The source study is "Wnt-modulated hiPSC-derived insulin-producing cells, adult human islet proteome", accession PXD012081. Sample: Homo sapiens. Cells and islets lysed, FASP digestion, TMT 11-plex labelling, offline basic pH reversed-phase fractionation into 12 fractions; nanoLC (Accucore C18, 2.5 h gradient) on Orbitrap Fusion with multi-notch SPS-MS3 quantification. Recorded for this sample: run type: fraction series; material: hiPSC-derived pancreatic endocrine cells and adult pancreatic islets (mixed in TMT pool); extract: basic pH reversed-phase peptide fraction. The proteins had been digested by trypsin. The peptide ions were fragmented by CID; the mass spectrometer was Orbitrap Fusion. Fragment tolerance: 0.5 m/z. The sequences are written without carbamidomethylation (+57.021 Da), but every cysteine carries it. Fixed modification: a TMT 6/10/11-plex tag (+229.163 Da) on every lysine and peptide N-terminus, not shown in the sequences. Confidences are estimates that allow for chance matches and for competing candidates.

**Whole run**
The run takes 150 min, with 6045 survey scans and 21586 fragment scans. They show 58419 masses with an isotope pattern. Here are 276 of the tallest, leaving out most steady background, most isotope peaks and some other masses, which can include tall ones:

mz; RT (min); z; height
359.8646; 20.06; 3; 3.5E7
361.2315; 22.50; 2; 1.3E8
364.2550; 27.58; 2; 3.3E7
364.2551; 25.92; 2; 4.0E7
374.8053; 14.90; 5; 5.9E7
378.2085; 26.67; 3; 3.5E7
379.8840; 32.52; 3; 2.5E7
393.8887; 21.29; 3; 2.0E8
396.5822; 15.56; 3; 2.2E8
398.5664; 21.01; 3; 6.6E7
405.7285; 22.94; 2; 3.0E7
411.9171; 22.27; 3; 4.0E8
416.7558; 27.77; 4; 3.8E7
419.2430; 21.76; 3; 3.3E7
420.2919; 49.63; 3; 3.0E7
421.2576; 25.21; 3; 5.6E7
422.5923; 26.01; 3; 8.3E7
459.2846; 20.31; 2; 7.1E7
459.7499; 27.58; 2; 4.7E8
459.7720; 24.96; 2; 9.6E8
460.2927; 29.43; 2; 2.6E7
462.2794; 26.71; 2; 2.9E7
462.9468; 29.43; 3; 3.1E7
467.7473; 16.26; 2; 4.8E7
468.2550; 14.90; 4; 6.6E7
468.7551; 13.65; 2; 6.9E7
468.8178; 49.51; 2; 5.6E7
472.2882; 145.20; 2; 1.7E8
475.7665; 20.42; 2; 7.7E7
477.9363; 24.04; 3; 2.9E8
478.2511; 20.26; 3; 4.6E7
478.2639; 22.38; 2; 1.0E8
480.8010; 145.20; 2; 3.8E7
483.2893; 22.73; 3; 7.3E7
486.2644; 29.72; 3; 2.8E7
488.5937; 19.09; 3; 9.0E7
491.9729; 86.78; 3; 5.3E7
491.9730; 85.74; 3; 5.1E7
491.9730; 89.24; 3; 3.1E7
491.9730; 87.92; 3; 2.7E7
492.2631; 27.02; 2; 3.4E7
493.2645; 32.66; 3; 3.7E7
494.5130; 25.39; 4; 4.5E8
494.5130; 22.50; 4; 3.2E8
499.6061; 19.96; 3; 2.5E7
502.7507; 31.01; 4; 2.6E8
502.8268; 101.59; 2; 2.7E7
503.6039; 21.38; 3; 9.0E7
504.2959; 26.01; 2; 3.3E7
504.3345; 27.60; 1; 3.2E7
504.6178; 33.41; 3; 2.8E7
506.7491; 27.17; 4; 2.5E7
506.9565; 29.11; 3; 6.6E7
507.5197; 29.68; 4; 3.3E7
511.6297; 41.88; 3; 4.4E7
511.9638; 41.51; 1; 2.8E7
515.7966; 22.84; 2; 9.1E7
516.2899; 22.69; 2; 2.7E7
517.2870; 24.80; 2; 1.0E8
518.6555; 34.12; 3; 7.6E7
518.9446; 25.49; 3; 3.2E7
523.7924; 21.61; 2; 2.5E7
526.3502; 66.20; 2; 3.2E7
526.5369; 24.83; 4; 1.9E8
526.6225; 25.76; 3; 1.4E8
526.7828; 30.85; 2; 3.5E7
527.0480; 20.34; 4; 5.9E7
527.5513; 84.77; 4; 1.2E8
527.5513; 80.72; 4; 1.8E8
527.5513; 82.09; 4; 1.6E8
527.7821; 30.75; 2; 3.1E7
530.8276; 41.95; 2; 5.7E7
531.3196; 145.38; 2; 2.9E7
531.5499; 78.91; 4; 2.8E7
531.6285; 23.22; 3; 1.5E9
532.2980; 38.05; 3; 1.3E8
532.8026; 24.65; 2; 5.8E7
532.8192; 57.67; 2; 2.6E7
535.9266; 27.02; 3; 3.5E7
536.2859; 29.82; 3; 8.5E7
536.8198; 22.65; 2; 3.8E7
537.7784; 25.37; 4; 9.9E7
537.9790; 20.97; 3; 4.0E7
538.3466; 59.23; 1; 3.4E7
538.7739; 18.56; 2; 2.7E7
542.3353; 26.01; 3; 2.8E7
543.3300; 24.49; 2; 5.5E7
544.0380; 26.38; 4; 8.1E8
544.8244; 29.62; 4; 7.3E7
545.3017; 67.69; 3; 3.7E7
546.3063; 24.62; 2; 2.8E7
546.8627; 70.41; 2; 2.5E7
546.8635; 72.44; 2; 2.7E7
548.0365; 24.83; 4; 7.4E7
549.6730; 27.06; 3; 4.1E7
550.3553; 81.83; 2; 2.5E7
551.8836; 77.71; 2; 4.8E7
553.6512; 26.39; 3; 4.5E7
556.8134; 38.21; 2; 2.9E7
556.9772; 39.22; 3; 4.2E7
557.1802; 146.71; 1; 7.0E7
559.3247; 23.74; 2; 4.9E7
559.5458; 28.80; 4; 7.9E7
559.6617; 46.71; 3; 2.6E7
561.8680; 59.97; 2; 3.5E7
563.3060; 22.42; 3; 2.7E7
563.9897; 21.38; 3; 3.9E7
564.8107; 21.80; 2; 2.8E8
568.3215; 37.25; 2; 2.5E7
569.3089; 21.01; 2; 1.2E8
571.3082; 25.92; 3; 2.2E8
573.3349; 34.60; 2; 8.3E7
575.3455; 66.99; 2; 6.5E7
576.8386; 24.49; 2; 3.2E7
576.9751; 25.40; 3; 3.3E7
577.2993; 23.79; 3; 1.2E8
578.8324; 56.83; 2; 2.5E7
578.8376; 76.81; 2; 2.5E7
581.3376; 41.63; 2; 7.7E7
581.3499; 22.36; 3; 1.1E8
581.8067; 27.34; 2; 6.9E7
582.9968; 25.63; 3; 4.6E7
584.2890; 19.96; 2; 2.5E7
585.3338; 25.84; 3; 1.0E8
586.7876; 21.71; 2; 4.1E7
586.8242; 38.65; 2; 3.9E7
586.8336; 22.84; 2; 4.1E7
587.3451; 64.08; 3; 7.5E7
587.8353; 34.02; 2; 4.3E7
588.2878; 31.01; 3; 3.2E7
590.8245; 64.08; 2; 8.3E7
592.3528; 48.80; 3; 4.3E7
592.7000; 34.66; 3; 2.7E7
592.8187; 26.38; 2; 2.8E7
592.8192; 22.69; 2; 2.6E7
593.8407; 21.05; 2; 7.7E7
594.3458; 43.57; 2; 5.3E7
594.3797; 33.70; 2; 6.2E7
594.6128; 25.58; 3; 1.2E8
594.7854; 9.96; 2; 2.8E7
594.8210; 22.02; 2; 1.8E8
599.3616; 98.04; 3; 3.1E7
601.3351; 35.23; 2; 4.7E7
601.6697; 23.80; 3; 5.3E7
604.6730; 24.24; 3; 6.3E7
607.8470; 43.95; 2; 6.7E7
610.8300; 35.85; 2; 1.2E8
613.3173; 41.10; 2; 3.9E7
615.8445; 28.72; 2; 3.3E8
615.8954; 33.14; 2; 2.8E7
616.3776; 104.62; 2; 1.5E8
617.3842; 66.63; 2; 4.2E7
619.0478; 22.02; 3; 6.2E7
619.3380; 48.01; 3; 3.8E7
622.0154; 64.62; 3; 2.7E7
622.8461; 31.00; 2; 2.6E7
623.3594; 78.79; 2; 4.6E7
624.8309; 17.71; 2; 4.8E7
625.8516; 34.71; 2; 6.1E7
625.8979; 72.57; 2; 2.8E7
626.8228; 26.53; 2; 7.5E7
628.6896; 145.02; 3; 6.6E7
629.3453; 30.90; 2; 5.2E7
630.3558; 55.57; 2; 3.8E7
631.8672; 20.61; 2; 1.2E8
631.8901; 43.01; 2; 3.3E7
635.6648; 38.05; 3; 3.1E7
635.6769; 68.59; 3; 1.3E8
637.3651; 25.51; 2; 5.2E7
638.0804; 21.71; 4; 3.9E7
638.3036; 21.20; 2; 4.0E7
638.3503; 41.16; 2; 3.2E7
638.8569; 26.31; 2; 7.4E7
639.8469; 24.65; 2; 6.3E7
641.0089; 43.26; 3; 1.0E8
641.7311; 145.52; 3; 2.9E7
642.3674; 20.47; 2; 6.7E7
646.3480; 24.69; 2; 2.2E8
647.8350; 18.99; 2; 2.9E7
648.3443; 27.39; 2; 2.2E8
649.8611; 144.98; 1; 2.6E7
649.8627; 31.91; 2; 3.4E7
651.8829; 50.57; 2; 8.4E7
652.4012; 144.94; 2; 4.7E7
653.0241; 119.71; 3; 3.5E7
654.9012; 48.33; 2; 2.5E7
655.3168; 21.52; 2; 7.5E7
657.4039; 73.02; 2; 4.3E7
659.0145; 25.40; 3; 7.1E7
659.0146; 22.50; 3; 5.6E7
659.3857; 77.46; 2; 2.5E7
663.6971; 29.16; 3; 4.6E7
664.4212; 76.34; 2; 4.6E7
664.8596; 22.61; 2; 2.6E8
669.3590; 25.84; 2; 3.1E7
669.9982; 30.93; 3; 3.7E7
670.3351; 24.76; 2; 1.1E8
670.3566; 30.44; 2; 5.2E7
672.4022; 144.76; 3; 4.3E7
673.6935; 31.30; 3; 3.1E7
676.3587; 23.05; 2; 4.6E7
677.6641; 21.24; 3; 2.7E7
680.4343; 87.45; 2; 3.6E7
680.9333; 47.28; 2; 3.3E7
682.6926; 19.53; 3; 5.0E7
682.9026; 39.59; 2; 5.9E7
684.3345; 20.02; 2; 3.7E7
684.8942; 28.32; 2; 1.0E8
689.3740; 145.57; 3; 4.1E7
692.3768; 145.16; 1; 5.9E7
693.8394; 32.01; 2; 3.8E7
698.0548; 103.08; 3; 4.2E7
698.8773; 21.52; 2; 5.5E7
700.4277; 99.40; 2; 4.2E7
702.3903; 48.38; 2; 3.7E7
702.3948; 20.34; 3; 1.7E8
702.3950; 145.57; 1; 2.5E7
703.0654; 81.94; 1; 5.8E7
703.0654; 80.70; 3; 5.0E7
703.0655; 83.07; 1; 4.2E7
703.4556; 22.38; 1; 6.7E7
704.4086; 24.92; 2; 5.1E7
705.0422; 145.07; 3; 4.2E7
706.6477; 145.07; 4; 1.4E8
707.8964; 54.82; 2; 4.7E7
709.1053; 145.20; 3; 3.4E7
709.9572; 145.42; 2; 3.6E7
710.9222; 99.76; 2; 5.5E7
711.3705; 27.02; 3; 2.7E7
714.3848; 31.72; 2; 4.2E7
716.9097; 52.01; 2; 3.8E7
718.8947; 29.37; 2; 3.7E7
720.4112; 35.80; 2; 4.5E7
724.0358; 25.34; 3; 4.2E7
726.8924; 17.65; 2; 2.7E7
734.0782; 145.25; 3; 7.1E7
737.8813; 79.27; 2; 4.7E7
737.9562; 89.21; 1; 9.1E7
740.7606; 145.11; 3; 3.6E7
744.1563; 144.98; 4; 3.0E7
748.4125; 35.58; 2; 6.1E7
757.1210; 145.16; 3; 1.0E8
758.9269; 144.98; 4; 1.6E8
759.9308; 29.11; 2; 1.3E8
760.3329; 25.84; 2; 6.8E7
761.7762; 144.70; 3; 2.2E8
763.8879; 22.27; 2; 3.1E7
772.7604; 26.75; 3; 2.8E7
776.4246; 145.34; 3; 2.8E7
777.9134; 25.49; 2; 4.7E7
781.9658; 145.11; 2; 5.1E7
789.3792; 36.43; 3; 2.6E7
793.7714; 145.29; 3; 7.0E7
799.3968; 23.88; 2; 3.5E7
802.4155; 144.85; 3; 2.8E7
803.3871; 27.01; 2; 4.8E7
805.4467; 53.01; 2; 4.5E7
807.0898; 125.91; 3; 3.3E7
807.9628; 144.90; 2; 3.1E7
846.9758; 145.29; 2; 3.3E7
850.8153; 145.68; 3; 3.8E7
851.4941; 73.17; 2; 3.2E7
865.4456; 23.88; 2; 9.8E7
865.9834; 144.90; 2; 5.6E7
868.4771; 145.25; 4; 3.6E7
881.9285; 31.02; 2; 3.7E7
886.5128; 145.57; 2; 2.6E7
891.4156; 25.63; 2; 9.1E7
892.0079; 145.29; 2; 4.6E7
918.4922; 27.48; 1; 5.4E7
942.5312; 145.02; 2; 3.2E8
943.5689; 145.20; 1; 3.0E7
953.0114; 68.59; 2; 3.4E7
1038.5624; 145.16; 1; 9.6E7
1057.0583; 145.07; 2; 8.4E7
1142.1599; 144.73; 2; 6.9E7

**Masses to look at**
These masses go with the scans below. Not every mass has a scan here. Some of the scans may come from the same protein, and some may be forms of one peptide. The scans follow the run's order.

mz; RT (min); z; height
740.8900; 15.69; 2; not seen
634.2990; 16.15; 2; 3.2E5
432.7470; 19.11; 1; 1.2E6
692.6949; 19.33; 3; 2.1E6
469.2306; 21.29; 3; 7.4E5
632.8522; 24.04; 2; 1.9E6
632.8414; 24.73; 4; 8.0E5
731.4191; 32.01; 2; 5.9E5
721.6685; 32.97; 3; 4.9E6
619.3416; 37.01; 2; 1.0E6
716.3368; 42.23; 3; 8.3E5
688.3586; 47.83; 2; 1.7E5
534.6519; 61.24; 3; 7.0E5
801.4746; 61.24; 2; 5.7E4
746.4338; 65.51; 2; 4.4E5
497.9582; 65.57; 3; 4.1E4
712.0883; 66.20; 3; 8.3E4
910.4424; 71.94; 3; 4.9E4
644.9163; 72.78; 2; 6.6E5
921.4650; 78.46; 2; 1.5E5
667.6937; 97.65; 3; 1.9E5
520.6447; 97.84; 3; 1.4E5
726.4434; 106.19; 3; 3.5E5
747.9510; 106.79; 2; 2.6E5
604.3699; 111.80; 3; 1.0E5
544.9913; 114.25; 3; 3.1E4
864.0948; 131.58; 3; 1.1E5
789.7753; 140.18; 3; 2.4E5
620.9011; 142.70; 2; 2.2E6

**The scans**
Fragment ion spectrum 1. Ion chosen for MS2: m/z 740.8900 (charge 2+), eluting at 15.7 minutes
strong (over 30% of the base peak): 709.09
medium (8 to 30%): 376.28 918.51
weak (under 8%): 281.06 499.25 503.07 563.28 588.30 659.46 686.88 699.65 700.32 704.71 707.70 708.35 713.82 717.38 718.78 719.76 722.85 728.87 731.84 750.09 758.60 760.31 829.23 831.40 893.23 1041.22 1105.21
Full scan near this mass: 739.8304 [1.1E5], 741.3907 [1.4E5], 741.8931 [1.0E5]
Candidate sequences:
- AM[Oxidation]DSATAPDK | secure
Source protein: Lysophosphatidic acid phosphatase type 6 (ACP6, Q9NPH0)
Peak annotations:
376.28  y(1)
563.28  b(3)
588.30  y(3)
659.46  y(4)
731.84  p-18^2
893.23  b(7)
918.51  y(7)
1105.21  b(9)

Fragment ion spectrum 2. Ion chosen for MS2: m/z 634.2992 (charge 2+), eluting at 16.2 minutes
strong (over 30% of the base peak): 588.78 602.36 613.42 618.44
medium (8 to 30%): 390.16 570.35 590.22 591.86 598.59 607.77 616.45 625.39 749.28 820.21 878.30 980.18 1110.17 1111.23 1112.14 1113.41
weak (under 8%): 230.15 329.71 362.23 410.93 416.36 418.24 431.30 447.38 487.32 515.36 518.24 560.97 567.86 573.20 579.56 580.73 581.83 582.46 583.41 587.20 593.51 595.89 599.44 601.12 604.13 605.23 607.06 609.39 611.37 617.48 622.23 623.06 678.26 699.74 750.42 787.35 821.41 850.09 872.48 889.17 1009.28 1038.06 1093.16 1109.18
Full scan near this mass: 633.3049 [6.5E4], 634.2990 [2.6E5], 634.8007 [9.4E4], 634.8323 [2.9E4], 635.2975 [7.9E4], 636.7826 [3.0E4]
Candidate sequences:
- CGACAACLR | secure
Source protein: Methyl-CpG-binding domain protein 1 (MBD1, Q9UIS9)
Peak annotations:
362.23  a(1)
390.16  b(1)
518.24  b(3)
573.20  y(5)-17
590.22  y(5)
625.39  p-18^2
678.26  b(4)
749.28  b(5)
820.21  b(6)
878.30  y(8)

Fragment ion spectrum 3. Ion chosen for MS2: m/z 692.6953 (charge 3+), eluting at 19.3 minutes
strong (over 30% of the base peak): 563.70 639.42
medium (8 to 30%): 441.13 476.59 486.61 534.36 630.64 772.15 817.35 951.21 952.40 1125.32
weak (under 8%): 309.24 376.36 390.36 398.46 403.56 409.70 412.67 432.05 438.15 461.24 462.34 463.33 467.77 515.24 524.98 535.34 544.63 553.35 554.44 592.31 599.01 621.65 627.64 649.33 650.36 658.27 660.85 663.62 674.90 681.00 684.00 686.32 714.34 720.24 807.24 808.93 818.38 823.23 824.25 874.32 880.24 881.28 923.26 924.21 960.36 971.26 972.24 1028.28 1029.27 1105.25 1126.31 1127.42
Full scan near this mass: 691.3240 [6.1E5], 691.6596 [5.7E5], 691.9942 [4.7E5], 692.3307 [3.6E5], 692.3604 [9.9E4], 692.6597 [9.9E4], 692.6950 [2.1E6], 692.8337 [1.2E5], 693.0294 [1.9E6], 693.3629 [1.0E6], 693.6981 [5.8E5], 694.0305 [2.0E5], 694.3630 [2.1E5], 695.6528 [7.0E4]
Candidate sequences:
- CAPQHGAPGPGPADASK | secure
Source protein: Filamin-A (FLNA, P21333)
Peak annotations:
441.13  b(6)^2
461.24  b(2)
476.59  b(7)^2
486.61  y(8)^2
534.36  y(3)
535.34  y(3) M+1
553.35  b(9)^2
563.70  y(10)^2
630.64  b(11)^2
649.33  y(4)
650.36  y(4) M+1
686.32  b(4)
772.15  b(14)^2
817.35  y(6)
818.38  y(6) M+1
823.23  b(5)
824.25  b(5) M+1
874.32  y(7)
880.24  b(6)
881.28  b(6) M+1
951.21  b(7)
952.40  b(7) M+1
971.26  y(8)
972.24  y(8) M+1
1028.28  y(9)
1029.27  y(9) M+1
1125.32  y(10)
1126.31  y(10) M+1

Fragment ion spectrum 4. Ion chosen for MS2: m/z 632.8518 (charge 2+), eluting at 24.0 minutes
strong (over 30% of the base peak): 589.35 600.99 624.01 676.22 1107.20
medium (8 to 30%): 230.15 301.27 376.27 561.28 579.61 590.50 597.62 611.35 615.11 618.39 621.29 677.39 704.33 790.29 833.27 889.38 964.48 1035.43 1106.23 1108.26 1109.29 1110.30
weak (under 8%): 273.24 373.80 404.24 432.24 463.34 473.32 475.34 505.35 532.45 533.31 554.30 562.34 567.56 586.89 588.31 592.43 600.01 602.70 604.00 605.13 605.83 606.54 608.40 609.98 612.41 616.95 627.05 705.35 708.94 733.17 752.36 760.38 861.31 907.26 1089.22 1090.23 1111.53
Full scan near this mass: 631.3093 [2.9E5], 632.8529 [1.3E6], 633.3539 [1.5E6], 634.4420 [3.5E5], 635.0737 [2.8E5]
Candidate sequences:
- AMEDGGVK | secure
Source protein: Vacuolar fusion protein CCZ1 homolog (CCZ1, P86791)
Peak annotations:
273.24  a(1)
301.27  b(1)
376.27  y(1)
404.24  a(2)
432.24  b(2)
475.34  y(2)
532.45  y(3)
561.28  b(3)
562.34  b(3) M+1
589.35  y(4)
590.50  y(4) M+1
624.01  p-18^2
676.22  b(4)
677.39  b(4) M+1
704.33  y(5)
733.17  b(5)
790.29  b(6)
889.38  b(7)
964.48  y(7)

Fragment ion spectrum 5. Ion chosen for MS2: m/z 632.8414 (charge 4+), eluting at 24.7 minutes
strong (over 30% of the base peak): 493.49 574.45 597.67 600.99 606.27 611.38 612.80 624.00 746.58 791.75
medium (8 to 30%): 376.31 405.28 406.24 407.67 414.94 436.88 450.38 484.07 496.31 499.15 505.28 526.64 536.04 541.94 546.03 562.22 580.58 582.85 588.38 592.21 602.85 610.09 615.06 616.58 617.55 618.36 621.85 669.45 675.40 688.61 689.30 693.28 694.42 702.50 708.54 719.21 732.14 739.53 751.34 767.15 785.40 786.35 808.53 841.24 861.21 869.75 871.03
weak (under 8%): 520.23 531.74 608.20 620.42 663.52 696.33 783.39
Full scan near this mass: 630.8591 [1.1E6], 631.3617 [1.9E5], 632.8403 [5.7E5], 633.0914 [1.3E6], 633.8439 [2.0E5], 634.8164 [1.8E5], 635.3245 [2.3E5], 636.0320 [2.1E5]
Candidate sequences:
- KFKEQEQDDSTVACR | secure
Source protein: Lysine-specific demethylase 3B (KDM3B, Q7LBC6)
Peak annotations:
406.24  y(3)
505.28  y(4)
574.45  b(8)^3
606.27  y(5)
611.38  b(4)^2
612.80  b(9)^3
693.28  y(6)
694.42  y(6) M+1
719.21  y(12)^2
861.21  b(8)^2

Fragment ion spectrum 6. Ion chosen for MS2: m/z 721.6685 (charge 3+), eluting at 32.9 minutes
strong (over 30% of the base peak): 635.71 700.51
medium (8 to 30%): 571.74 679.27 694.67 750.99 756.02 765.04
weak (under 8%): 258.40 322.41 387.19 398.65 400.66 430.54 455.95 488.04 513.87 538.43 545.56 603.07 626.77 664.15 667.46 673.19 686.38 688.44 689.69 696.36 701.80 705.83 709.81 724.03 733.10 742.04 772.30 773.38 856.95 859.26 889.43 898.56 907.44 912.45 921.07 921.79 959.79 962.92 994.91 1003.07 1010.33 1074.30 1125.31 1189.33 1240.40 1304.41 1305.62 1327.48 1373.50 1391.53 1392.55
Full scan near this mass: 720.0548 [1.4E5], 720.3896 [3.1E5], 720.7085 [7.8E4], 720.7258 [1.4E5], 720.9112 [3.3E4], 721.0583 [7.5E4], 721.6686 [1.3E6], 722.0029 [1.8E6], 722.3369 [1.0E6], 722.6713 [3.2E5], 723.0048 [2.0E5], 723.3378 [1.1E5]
Candidate sequences:
- GIIIM[Oxidation]GEDDDSHPSEM[Oxidation]R | secure
Source protein: PITH domain-containing protein 1 (PITHD1, Q9GZP4)
Peak annotations:
322.41  y(2)
430.54  y(7)^2
488.04  y(8)^2
603.07  y(10)^2
635.71  y(5)
756.02  b(12)-18^2
765.04  b(12)^2
772.30  y(6)
773.38  b(5)
912.45  b(15)-18^2
921.79  b(15)^2
959.79  b(7)
1391.53  b(11)
1392.55  b(11) M+1

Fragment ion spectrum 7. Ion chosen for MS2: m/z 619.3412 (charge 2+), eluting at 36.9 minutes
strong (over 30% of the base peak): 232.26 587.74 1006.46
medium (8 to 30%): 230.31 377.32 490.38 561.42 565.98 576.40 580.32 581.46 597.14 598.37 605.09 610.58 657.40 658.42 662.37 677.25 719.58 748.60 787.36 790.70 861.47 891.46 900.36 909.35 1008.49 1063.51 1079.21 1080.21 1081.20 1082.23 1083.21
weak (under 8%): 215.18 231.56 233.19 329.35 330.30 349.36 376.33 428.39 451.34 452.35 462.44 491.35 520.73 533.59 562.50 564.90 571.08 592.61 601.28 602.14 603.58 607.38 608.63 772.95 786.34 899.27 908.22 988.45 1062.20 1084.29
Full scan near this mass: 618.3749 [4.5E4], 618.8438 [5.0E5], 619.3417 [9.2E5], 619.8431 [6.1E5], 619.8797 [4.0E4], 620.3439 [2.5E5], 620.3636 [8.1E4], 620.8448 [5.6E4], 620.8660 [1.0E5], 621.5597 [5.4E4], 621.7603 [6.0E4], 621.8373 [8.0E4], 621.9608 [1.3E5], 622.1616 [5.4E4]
Candidate sequences:
- FLATGATDGR | secure
Source protein: Transcription initiation factor TFIID subunit 5 (TAF5, Q15542)
Peak annotations:
215.18  y(2)-17
232.26  y(2)
329.35  y(3)-18
349.36  a(1)
377.32  b(1)
462.44  a(2)
490.38  b(2)
491.35  b(2) M+1
533.59  a(3)
561.42  b(3)
562.50  b(3) M+1
576.40  y(6)
610.58  p-18^2
662.37  b(4)
677.25  y(7)
719.58  b(5)
748.60  y(8)
790.70  b(6)
861.47  y(9)
891.46  b(7)
988.45  b(8)-18
1006.46  b(8)
1063.51  b(9)

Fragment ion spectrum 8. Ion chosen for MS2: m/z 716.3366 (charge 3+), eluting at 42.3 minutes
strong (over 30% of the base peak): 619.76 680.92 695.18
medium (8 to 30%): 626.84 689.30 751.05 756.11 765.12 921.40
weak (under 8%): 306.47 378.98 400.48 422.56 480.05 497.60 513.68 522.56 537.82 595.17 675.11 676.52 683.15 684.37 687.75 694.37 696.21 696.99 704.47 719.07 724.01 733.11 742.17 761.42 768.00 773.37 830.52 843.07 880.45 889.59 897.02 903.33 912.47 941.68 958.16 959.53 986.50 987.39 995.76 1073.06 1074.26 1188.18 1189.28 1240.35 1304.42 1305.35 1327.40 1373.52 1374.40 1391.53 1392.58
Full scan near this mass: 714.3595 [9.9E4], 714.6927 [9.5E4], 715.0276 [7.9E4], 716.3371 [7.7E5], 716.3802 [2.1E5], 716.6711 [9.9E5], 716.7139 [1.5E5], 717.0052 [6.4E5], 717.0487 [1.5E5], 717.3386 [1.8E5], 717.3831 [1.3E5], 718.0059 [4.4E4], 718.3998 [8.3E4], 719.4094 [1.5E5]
Against scan 6, the neutral mass is about 16.00 Da lighter. Shared peaks include scan 6's b(5), b(7), b(11), b(12)^2 and b(15)^2.
Candidate sequences:
- GIIIM[Oxidation]GEDDDSHPSEMR | secure
Source protein: PITH domain-containing protein 1 (PITHD1, Q9GZP4)
Peak annotations:
756.11  y(6) or b(12)-18^2
765.12  b(12)^2
773.37  b(5)
912.47  b(15)-18^2
921.40  b(15)^2
959.53  b(7)
1304.42  b(10)
1305.35  b(10) M+1
1391.53  b(11)
1392.58  b(11) M+1

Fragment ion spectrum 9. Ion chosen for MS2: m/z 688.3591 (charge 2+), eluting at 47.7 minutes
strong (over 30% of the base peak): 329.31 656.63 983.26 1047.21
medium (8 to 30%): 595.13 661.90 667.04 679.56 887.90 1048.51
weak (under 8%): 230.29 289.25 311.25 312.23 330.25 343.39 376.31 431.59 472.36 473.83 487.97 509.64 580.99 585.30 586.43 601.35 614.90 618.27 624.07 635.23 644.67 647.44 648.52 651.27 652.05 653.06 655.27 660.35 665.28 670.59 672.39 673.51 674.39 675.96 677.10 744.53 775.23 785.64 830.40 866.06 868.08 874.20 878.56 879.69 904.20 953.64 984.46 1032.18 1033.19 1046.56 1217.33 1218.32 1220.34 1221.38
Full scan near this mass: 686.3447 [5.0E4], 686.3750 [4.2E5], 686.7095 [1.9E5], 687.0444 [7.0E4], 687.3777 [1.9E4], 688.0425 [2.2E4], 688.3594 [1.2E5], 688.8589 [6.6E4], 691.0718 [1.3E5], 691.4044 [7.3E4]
Candidate sequences:
- IEEALM[Oxidation]DPGR | secure
Source protein: Protein RRP5 homolog (PDCD11, Q14690)
Peak annotations:
312.23  y(3)-17
329.31  y(3)
343.39  b(1)
472.36  b(2)
601.35  b(3)
672.39  b(4)
679.56  p-18^2
785.64  b(5)
1047.21  b(7)

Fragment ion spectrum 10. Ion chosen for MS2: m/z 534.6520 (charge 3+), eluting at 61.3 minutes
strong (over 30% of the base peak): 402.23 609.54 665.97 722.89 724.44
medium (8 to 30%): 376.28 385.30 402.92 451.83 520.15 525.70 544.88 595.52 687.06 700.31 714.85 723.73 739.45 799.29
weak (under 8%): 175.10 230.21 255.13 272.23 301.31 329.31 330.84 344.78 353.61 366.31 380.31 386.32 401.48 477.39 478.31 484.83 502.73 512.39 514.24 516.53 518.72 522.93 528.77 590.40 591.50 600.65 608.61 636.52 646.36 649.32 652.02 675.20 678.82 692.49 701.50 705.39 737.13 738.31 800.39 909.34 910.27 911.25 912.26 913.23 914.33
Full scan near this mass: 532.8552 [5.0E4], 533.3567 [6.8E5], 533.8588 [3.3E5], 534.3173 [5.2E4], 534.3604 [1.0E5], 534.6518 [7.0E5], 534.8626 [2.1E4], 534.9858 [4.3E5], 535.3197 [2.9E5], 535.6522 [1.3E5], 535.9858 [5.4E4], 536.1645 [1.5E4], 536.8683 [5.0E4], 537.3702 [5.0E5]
Candidate sequences:
- TKDVWEIPR | secure
Source protein: Tyrosine-protein kinase Fyn (FYN, P06241)
Peak annotations:
175.10  y(1)
255.13  y(2)-17
272.23  y(2)
385.30  y(3)
386.32  y(3) M+1
402.23  b(3)^2
451.83  b(4)^2
514.24  y(4)
544.88  b(5)^2
609.54  b(6)^2
636.52  y(8)^2
665.97  b(7)^2
700.31  y(5)
701.50  y(5) M+1
714.85  b(8)^2
799.29  y(6)
800.39  y(6) M+1
914.33  y(7)

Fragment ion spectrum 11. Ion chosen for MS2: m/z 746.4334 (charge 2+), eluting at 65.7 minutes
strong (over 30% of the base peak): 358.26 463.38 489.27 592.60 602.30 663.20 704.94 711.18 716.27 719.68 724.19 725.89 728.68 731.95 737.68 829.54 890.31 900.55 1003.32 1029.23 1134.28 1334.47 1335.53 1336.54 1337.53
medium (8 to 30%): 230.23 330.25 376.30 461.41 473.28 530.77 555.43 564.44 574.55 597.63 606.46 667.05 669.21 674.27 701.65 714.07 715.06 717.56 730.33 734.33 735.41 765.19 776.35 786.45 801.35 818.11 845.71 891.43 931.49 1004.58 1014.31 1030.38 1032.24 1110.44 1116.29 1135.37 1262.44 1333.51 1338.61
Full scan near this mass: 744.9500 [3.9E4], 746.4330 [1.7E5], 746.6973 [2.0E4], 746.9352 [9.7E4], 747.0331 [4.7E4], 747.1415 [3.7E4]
Candidate sequences:
- QMINLAESK | secure
Source protein: MORC family CW-type zinc finger protein 3 (MORC3, Q14149)
Peak annotations:
330.25  a(1)
358.26  b(1)
376.30  y(1)
461.41  a(2)
463.38  y(2)
489.27  b(2)
602.30  b(3)
663.20  y(4)
716.27  b(4)
737.68  p-18^2
776.35  y(5)
829.54  b(5)
890.31  y(6)
891.43  y(6) M+1
900.55  b(6)
1003.32  y(7)

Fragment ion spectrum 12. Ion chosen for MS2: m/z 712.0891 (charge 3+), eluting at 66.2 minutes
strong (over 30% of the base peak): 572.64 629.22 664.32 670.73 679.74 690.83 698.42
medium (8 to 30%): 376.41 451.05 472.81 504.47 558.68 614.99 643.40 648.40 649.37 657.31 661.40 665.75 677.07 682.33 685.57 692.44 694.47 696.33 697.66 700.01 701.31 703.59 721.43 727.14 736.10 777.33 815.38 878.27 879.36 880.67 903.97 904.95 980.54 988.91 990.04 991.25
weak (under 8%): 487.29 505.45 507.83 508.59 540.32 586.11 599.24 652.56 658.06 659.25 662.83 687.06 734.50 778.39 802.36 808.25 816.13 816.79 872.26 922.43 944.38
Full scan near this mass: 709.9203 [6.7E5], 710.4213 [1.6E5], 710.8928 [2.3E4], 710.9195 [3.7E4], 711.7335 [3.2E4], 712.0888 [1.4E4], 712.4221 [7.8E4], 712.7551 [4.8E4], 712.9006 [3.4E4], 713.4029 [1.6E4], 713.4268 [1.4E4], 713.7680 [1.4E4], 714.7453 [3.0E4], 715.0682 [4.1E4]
Candidate sequences:
- KLAENEITLCQK | secure
Source protein: Peptide chain release factor 1-like, mitochondrial (MTRF1L, Q9UGC7)
Peak annotations:
376.41  y(1)
451.05  b(4)^2
504.47  y(2)
505.45  y(2) M+1
507.83  b(5)^2
572.64  b(6)^2
629.22  b(7)^2
664.32  y(3)
679.74  b(8)^2
682.33  y(9)^2 or b(2)-18
736.10  b(9)^2
777.33  y(4)
778.39  y(4) M+1
878.27  y(5)
879.36  y(5) M+1

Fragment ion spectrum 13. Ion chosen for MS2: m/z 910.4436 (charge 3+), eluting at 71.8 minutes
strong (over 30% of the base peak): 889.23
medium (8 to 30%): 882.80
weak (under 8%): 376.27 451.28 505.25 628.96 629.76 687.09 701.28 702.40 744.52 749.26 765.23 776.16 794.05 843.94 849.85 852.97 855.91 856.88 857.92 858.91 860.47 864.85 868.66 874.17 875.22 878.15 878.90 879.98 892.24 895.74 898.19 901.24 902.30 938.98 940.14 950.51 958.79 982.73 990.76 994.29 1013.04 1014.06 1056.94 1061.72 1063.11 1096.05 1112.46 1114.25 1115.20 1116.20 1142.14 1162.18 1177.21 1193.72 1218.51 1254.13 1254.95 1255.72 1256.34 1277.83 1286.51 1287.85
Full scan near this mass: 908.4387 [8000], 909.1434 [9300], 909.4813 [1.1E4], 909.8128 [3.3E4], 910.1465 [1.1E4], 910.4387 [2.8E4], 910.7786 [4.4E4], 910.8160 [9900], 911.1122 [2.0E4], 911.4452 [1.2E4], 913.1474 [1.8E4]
Candidate sequences:
- LM[Oxidation]CDNAMTYNRPDTVYYK | favoured
- LMCDNAM[Oxidation]TYNRPDTVYYK | outside chance
Source protein: Bromodomain-containing protein 9 (BRD9, Q9H8M2)
Peak annotations for the leading candidate:
702.40  y(3)
856.88  b(12)^2
902.30  y(5)
982.73  y(14)^2
1114.25  y(7)
1115.20  y(7) M+1

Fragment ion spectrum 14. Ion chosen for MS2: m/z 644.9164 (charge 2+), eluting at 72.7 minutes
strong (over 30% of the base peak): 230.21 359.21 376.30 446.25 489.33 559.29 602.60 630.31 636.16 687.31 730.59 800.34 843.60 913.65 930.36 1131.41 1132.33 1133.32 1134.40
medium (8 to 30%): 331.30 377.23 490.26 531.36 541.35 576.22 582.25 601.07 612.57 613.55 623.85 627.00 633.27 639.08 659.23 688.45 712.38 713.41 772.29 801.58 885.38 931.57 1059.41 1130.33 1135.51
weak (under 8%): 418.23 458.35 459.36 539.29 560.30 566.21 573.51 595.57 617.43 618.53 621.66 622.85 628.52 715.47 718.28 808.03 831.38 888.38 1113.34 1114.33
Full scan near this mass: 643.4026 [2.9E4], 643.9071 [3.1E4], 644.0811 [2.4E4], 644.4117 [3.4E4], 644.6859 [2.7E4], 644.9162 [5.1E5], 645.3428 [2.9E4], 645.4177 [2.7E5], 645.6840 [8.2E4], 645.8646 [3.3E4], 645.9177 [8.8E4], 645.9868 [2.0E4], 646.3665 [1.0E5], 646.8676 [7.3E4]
Candidate sequences:
- ESLQLIK | secure
Source protein: Tyrosine-protein kinase Fyn (FYN, P06241)
Peak annotations:
331.30  a(1)
359.21  b(1)
376.30  y(1)
377.23  y(1) M+1
418.23  a(2)
446.25  b(2)
489.33  y(2)
490.26  y(2) M+1
531.36  a(3)
541.35  b(3)-18
559.29  b(3)
560.30  b(3) M+1
602.60  y(3)
636.16  p-18^2
687.31  b(4)
688.45  b(4) M+1
713.41  y(4)-17
730.59  y(4)
800.34  b(5)
843.60  y(5)
913.65  b(6)
930.36  y(6)

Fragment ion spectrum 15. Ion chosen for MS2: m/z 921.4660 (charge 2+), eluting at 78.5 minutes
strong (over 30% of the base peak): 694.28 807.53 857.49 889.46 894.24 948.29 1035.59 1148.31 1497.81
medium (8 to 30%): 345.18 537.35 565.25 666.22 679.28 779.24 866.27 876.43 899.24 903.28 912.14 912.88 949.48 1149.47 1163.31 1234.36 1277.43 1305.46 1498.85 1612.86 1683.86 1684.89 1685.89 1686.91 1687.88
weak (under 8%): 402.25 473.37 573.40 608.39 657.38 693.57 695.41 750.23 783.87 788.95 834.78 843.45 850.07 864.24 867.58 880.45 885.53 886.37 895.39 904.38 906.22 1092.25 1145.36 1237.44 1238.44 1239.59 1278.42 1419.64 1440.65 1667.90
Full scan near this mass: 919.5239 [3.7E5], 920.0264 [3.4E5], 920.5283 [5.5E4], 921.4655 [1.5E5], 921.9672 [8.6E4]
Candidate sequences: unknown

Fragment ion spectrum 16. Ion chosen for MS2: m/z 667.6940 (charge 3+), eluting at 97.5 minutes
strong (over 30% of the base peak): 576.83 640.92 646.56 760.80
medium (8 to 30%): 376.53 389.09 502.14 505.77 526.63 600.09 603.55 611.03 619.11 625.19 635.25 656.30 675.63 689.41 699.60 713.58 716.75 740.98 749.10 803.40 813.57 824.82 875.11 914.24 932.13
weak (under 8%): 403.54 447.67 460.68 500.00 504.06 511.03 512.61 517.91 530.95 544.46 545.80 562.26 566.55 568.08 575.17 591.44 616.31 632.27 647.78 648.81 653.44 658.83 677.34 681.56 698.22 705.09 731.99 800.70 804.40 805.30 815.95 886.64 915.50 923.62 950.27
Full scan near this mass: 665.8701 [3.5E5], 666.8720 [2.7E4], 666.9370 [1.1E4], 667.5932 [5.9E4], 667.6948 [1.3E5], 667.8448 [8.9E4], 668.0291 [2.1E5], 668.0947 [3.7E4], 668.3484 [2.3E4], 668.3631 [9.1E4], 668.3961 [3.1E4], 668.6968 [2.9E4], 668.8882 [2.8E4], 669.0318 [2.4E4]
Candidate sequences:
- FIYFNHM[Oxidation]NLAEK | secure
Source protein: Vacuolar fusion protein CCZ1 homolog (CCZ1, P86791)
Peak annotations:
376.53  y(1)
526.63  b(6)^2
544.46  y(7)^2
600.09  b(7)^2
653.44  b(3)
689.41  y(4)
713.58  b(9)^2
749.10  b(10)^2
803.40  y(5)
804.40  y(5) M+1

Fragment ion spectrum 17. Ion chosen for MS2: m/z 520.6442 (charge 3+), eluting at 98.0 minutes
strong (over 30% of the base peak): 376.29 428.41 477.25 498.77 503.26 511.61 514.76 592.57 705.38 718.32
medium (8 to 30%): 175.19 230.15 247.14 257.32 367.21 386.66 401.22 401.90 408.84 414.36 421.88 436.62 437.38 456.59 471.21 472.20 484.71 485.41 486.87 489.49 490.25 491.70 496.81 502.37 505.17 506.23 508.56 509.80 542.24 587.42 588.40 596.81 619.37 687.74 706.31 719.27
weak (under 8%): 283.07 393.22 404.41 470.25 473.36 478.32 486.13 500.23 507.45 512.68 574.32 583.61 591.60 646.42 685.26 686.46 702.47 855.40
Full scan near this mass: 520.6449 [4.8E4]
Candidate sequences:
- FELVHIDTK | secure
Source protein: Disheveled-associated activator of morphogenesis 1 (DAAM1, Q9Y4D1)
Peak annotations:
376.29  y(1)
421.88  y(5)^2
428.41  b(5)^2
471.21  y(6)^2
477.25  y(2)
484.71  b(6)^2
506.23  b(2)
514.76  p-18^3
542.24  b(7)^2
574.32  y(3)-18
592.57  y(8)^2
619.37  b(3)
705.38  y(4)
706.31  y(4) M+1
718.32  b(4)
719.27  b(4) M+1
855.40  b(5)

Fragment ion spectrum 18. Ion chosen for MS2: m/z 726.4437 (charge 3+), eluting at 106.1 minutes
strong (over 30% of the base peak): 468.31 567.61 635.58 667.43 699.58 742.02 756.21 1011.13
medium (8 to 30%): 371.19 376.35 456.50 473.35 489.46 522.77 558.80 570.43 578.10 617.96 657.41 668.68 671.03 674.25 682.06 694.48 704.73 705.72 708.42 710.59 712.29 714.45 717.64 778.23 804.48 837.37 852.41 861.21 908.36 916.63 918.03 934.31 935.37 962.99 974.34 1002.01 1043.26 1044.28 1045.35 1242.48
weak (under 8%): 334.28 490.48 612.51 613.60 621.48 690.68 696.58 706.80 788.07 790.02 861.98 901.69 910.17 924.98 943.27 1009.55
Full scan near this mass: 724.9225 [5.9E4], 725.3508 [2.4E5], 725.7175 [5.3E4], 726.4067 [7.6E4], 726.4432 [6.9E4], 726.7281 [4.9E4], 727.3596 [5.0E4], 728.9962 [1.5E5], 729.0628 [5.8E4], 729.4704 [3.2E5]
Candidate sequences:
- LLPEKDDAGLPPPK | secure
Source protein: Exostosin-like 3 (EXTL3, O43909)
Peak annotations:
334.28  y(4)^2
376.35  y(1)
473.35  y(2)
570.43  y(3)
578.10  b(6)^2
612.51  y(13)^3
635.58  b(7)^2
667.43  y(4)
671.03  b(8)^2
699.58  b(9)^2
756.21  b(10)^2
837.37  y(6)
901.69  b(13)^2
918.03  y(13)^2

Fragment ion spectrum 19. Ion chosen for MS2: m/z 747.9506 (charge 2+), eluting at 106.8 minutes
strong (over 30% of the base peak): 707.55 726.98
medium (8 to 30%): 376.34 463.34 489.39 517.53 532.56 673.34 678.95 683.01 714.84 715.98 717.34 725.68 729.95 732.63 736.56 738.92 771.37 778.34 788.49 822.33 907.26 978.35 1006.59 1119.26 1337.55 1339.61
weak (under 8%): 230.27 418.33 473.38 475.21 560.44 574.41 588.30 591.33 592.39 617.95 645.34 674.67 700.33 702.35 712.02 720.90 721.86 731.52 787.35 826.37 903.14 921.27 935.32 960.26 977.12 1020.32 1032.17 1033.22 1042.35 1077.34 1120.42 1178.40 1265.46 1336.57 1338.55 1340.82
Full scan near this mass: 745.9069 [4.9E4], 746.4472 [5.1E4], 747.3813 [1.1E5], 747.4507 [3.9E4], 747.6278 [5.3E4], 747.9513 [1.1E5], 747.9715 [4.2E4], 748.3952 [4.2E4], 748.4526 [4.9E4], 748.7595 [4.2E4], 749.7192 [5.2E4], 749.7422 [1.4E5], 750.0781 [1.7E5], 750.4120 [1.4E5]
Candidate sequences:
- STVGVDFALK | secure
Source protein: Ras-related protein Rab-7L1 (RAB29, O14966)
Peak annotations:
376.34  y(1)
418.33  b(2)
489.39  y(2) or a(3)
517.53  b(3)
560.44  y(3)
574.41  b(4)
673.34  b(5)
707.55  y(4)
738.92  p-18^2
788.49  b(6)
1006.59  b(8)

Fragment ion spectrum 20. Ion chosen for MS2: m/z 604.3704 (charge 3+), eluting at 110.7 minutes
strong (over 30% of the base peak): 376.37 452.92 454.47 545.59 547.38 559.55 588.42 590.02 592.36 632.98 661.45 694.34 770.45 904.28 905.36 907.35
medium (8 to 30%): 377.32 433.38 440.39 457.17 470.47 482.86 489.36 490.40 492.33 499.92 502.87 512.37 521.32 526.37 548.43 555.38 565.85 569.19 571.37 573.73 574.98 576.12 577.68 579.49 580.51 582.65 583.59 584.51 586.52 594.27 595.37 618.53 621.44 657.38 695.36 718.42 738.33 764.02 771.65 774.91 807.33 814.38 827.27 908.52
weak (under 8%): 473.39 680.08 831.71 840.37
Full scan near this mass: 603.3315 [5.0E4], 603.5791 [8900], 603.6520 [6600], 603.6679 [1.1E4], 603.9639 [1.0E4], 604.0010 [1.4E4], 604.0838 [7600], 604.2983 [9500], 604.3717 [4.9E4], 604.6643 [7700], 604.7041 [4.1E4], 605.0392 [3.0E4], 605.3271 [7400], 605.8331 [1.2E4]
Candidate sequences:
- TGGVLLHPIFGGGK | secure
Source protein: Transcription initiation factor TFIID subunit 2 (TAF2, Q6P1X5)
Peak annotations:
376.37  y(1)
377.32  y(1) M+1
433.38  y(2)
452.92  y(7)^2
454.47  b(7)^2
473.39  y(3)-17
490.40  y(3)
502.87  b(8)^2
521.32  y(8)^2
547.38  y(4)
548.43  y(4) M+1
559.55  b(9)^2
632.98  b(10)^2
657.38  b(5)
661.45  b(11)^2
694.34  y(5)
695.36  y(5) M+1
718.42  b(13)^2
770.45  b(6)
807.33  y(6)
907.35  b(7)
908.52  b(7) M+1

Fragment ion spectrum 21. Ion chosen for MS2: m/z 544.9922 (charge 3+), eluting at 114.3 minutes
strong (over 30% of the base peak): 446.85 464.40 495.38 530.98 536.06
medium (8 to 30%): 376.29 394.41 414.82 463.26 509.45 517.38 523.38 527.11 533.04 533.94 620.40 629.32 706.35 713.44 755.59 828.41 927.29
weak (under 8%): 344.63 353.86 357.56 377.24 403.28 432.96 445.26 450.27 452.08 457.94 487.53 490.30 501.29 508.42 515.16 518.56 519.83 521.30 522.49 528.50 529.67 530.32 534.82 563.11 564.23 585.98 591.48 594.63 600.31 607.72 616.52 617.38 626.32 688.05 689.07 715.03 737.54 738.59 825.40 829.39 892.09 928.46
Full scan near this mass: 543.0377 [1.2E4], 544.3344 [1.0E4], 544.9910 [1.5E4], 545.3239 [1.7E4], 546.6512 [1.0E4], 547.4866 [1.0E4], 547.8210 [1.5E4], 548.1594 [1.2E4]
Candidate sequences:
- IGSLIDVN[Deamidated]QSK | favoured
- IGSLIDVNQ[Deamidated]SK | outside chance
Source protein: Protein mago nashi homolog 2 (MAGOHB, Q96A72) (or a close relative)
Peak annotations for the leading candidate:
376.29  y(1)
377.24  y(1) M+1
394.41  y(5)-18^2
403.28  y(5)^2
414.82  b(6)^2
445.26  y(2)-18
463.26  y(2)
464.40  b(7)^2
517.38  y(7)^2
600.31  b(4)
620.40  b(10)-18^2
629.32  b(10)^2
706.35  y(4)
713.44  b(5)
828.41  b(6)
829.39  b(6) M+1

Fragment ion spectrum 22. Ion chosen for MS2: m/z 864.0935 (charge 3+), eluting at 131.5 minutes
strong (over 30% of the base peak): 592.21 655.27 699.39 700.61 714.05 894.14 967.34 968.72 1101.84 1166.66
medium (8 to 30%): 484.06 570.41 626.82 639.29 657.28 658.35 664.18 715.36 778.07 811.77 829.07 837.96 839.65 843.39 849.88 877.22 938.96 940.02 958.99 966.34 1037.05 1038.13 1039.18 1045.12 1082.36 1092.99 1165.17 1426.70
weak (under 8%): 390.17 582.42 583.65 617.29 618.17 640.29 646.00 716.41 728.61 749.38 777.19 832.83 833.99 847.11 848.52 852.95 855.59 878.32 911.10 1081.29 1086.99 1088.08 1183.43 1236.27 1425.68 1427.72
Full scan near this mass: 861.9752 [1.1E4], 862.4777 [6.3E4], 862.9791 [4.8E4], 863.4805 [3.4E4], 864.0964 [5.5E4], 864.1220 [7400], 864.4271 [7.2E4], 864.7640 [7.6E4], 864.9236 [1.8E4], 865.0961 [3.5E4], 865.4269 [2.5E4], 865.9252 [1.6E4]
Candidate sequences:
- LQVEPAVDTSGVQCYGPGIEGQG | probable
Source protein: Filamin-A (FLNA, P21333)
Peak annotations:
570.41  b(3)
657.28  y(7)
658.35  y(7) M+1
664.18  b(11)^2
699.39  b(4)
714.05  y(8)
777.19  b(13)^2
877.22  y(9)
938.96  b(15)^2
966.34  b(7)
967.34  b(16)^2
1037.05  y(10)
1081.29  b(8)
1165.17  y(11)
1425.68  b(12)

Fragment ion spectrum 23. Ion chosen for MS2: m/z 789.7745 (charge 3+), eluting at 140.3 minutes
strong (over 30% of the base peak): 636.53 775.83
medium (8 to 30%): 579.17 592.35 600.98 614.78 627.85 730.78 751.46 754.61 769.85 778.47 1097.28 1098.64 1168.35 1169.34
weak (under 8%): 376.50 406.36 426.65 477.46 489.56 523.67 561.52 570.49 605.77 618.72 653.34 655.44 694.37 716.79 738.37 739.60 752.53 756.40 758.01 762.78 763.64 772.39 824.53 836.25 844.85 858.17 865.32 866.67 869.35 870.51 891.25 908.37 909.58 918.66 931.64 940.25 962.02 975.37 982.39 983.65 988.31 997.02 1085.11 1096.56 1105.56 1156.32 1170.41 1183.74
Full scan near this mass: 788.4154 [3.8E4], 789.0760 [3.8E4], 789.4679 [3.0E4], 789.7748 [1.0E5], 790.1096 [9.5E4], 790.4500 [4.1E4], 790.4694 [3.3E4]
Candidate sequences:
- YYVTIIDAPGHR[Deamidated]DFIK | probable
Source protein: Elongation factor 1-alpha 1 (EEF1A1, P68104) (or a close relative)
Peak annotations:
636.53  y(3)
655.44  b(3)
730.78  b(11)^2
738.37  b(4)-18
751.46  y(4)
752.53  y(4) M+1
756.40  b(4)
866.67  b(13)^2
869.35  b(5)
870.51  b(5) M+1

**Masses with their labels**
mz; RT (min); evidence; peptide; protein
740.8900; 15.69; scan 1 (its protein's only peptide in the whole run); AM[Oxidation]DSATAPDK; ACP6 (rests on one peptide)
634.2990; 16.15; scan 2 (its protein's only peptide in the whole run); CGACAACLR; MBD1 (rests on one peptide)
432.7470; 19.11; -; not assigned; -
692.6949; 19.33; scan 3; CAPQHGAPGPGPADASK; FLNA
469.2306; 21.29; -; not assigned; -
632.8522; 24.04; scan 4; AMEDGGVK; CCZ1
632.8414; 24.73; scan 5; KFKEQEQDDSTVACR; KDM3B
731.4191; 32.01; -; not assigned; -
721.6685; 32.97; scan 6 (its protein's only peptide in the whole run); GIIIM[Oxidation]GEDDDSHPSEM[Oxidation]R; PITHD1 (rests on one peptide)
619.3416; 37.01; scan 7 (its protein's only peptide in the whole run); FLATGATDGR; TAF5 (rests on one peptide)
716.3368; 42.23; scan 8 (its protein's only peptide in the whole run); GIIIM[Oxidation]GEDDDSHPSEMR; PITHD1 (rests on one peptide)
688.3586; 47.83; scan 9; IEEALM[Oxidation]DPGR; PDCD11
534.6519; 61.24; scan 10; TKDVWEIPR; FYN
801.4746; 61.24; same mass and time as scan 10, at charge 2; TKDVWEIPR; FYN
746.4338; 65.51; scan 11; QMINLAESK; MORC3
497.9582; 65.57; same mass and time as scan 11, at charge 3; QMINLAESK; MORC3
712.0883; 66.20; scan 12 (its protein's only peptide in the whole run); KLAENEITLCQK; MTRF1L (rests on one peptide)
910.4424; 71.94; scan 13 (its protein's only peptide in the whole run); LM[Oxidation]CDNAMTYNRPDTVYYK (site uncertain); BRD9 (rests on one peptide)
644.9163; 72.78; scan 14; ESLQLIK; FYN
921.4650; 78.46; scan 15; not assigned; -
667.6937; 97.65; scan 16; FIYFNHM[Oxidation]NLAEK; CCZ1
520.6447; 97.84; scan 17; FELVHIDTK; DAAM1
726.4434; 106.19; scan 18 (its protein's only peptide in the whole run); LLPEKDDAGLPPPK; EXTL3 (rests on one peptide)
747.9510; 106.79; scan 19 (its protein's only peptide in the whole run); STVGVDFALK; RAB29 (rests on one peptide)
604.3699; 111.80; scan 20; TGGVLLHPIFGGGK; TAF2
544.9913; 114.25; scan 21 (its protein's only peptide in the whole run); IGSLIDVN[Deamidated]QSK (site uncertain); MAGOHB (or a close relative) (rests on one peptide)
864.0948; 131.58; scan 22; LQVEPAVDTSGVQCYGPGIEGQG; FLNA
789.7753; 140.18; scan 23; YYVTIIDAPGHR[Deamidated]DFIK; EEF1A1 (or a close relative)
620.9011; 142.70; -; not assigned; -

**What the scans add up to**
- Scans 3 and 22: 2 peptides of Filamin-A (FLNA, P21333). These scans cover residues 1247-1269 and 2543-2559 of its 2647 residues.
- Scans 4 and 16: 2 peptides of Vacuolar fusion protein CCZ1 homolog (CCZ1, P86791). These scans cover residues 155-162 and 378-389 of its 482 residues.
- Scans 10 and 14: 2 peptides of Tyrosine-protein kinase Fyn (FYN, P06241). These scans cover residues 260-275 of its 537 residues.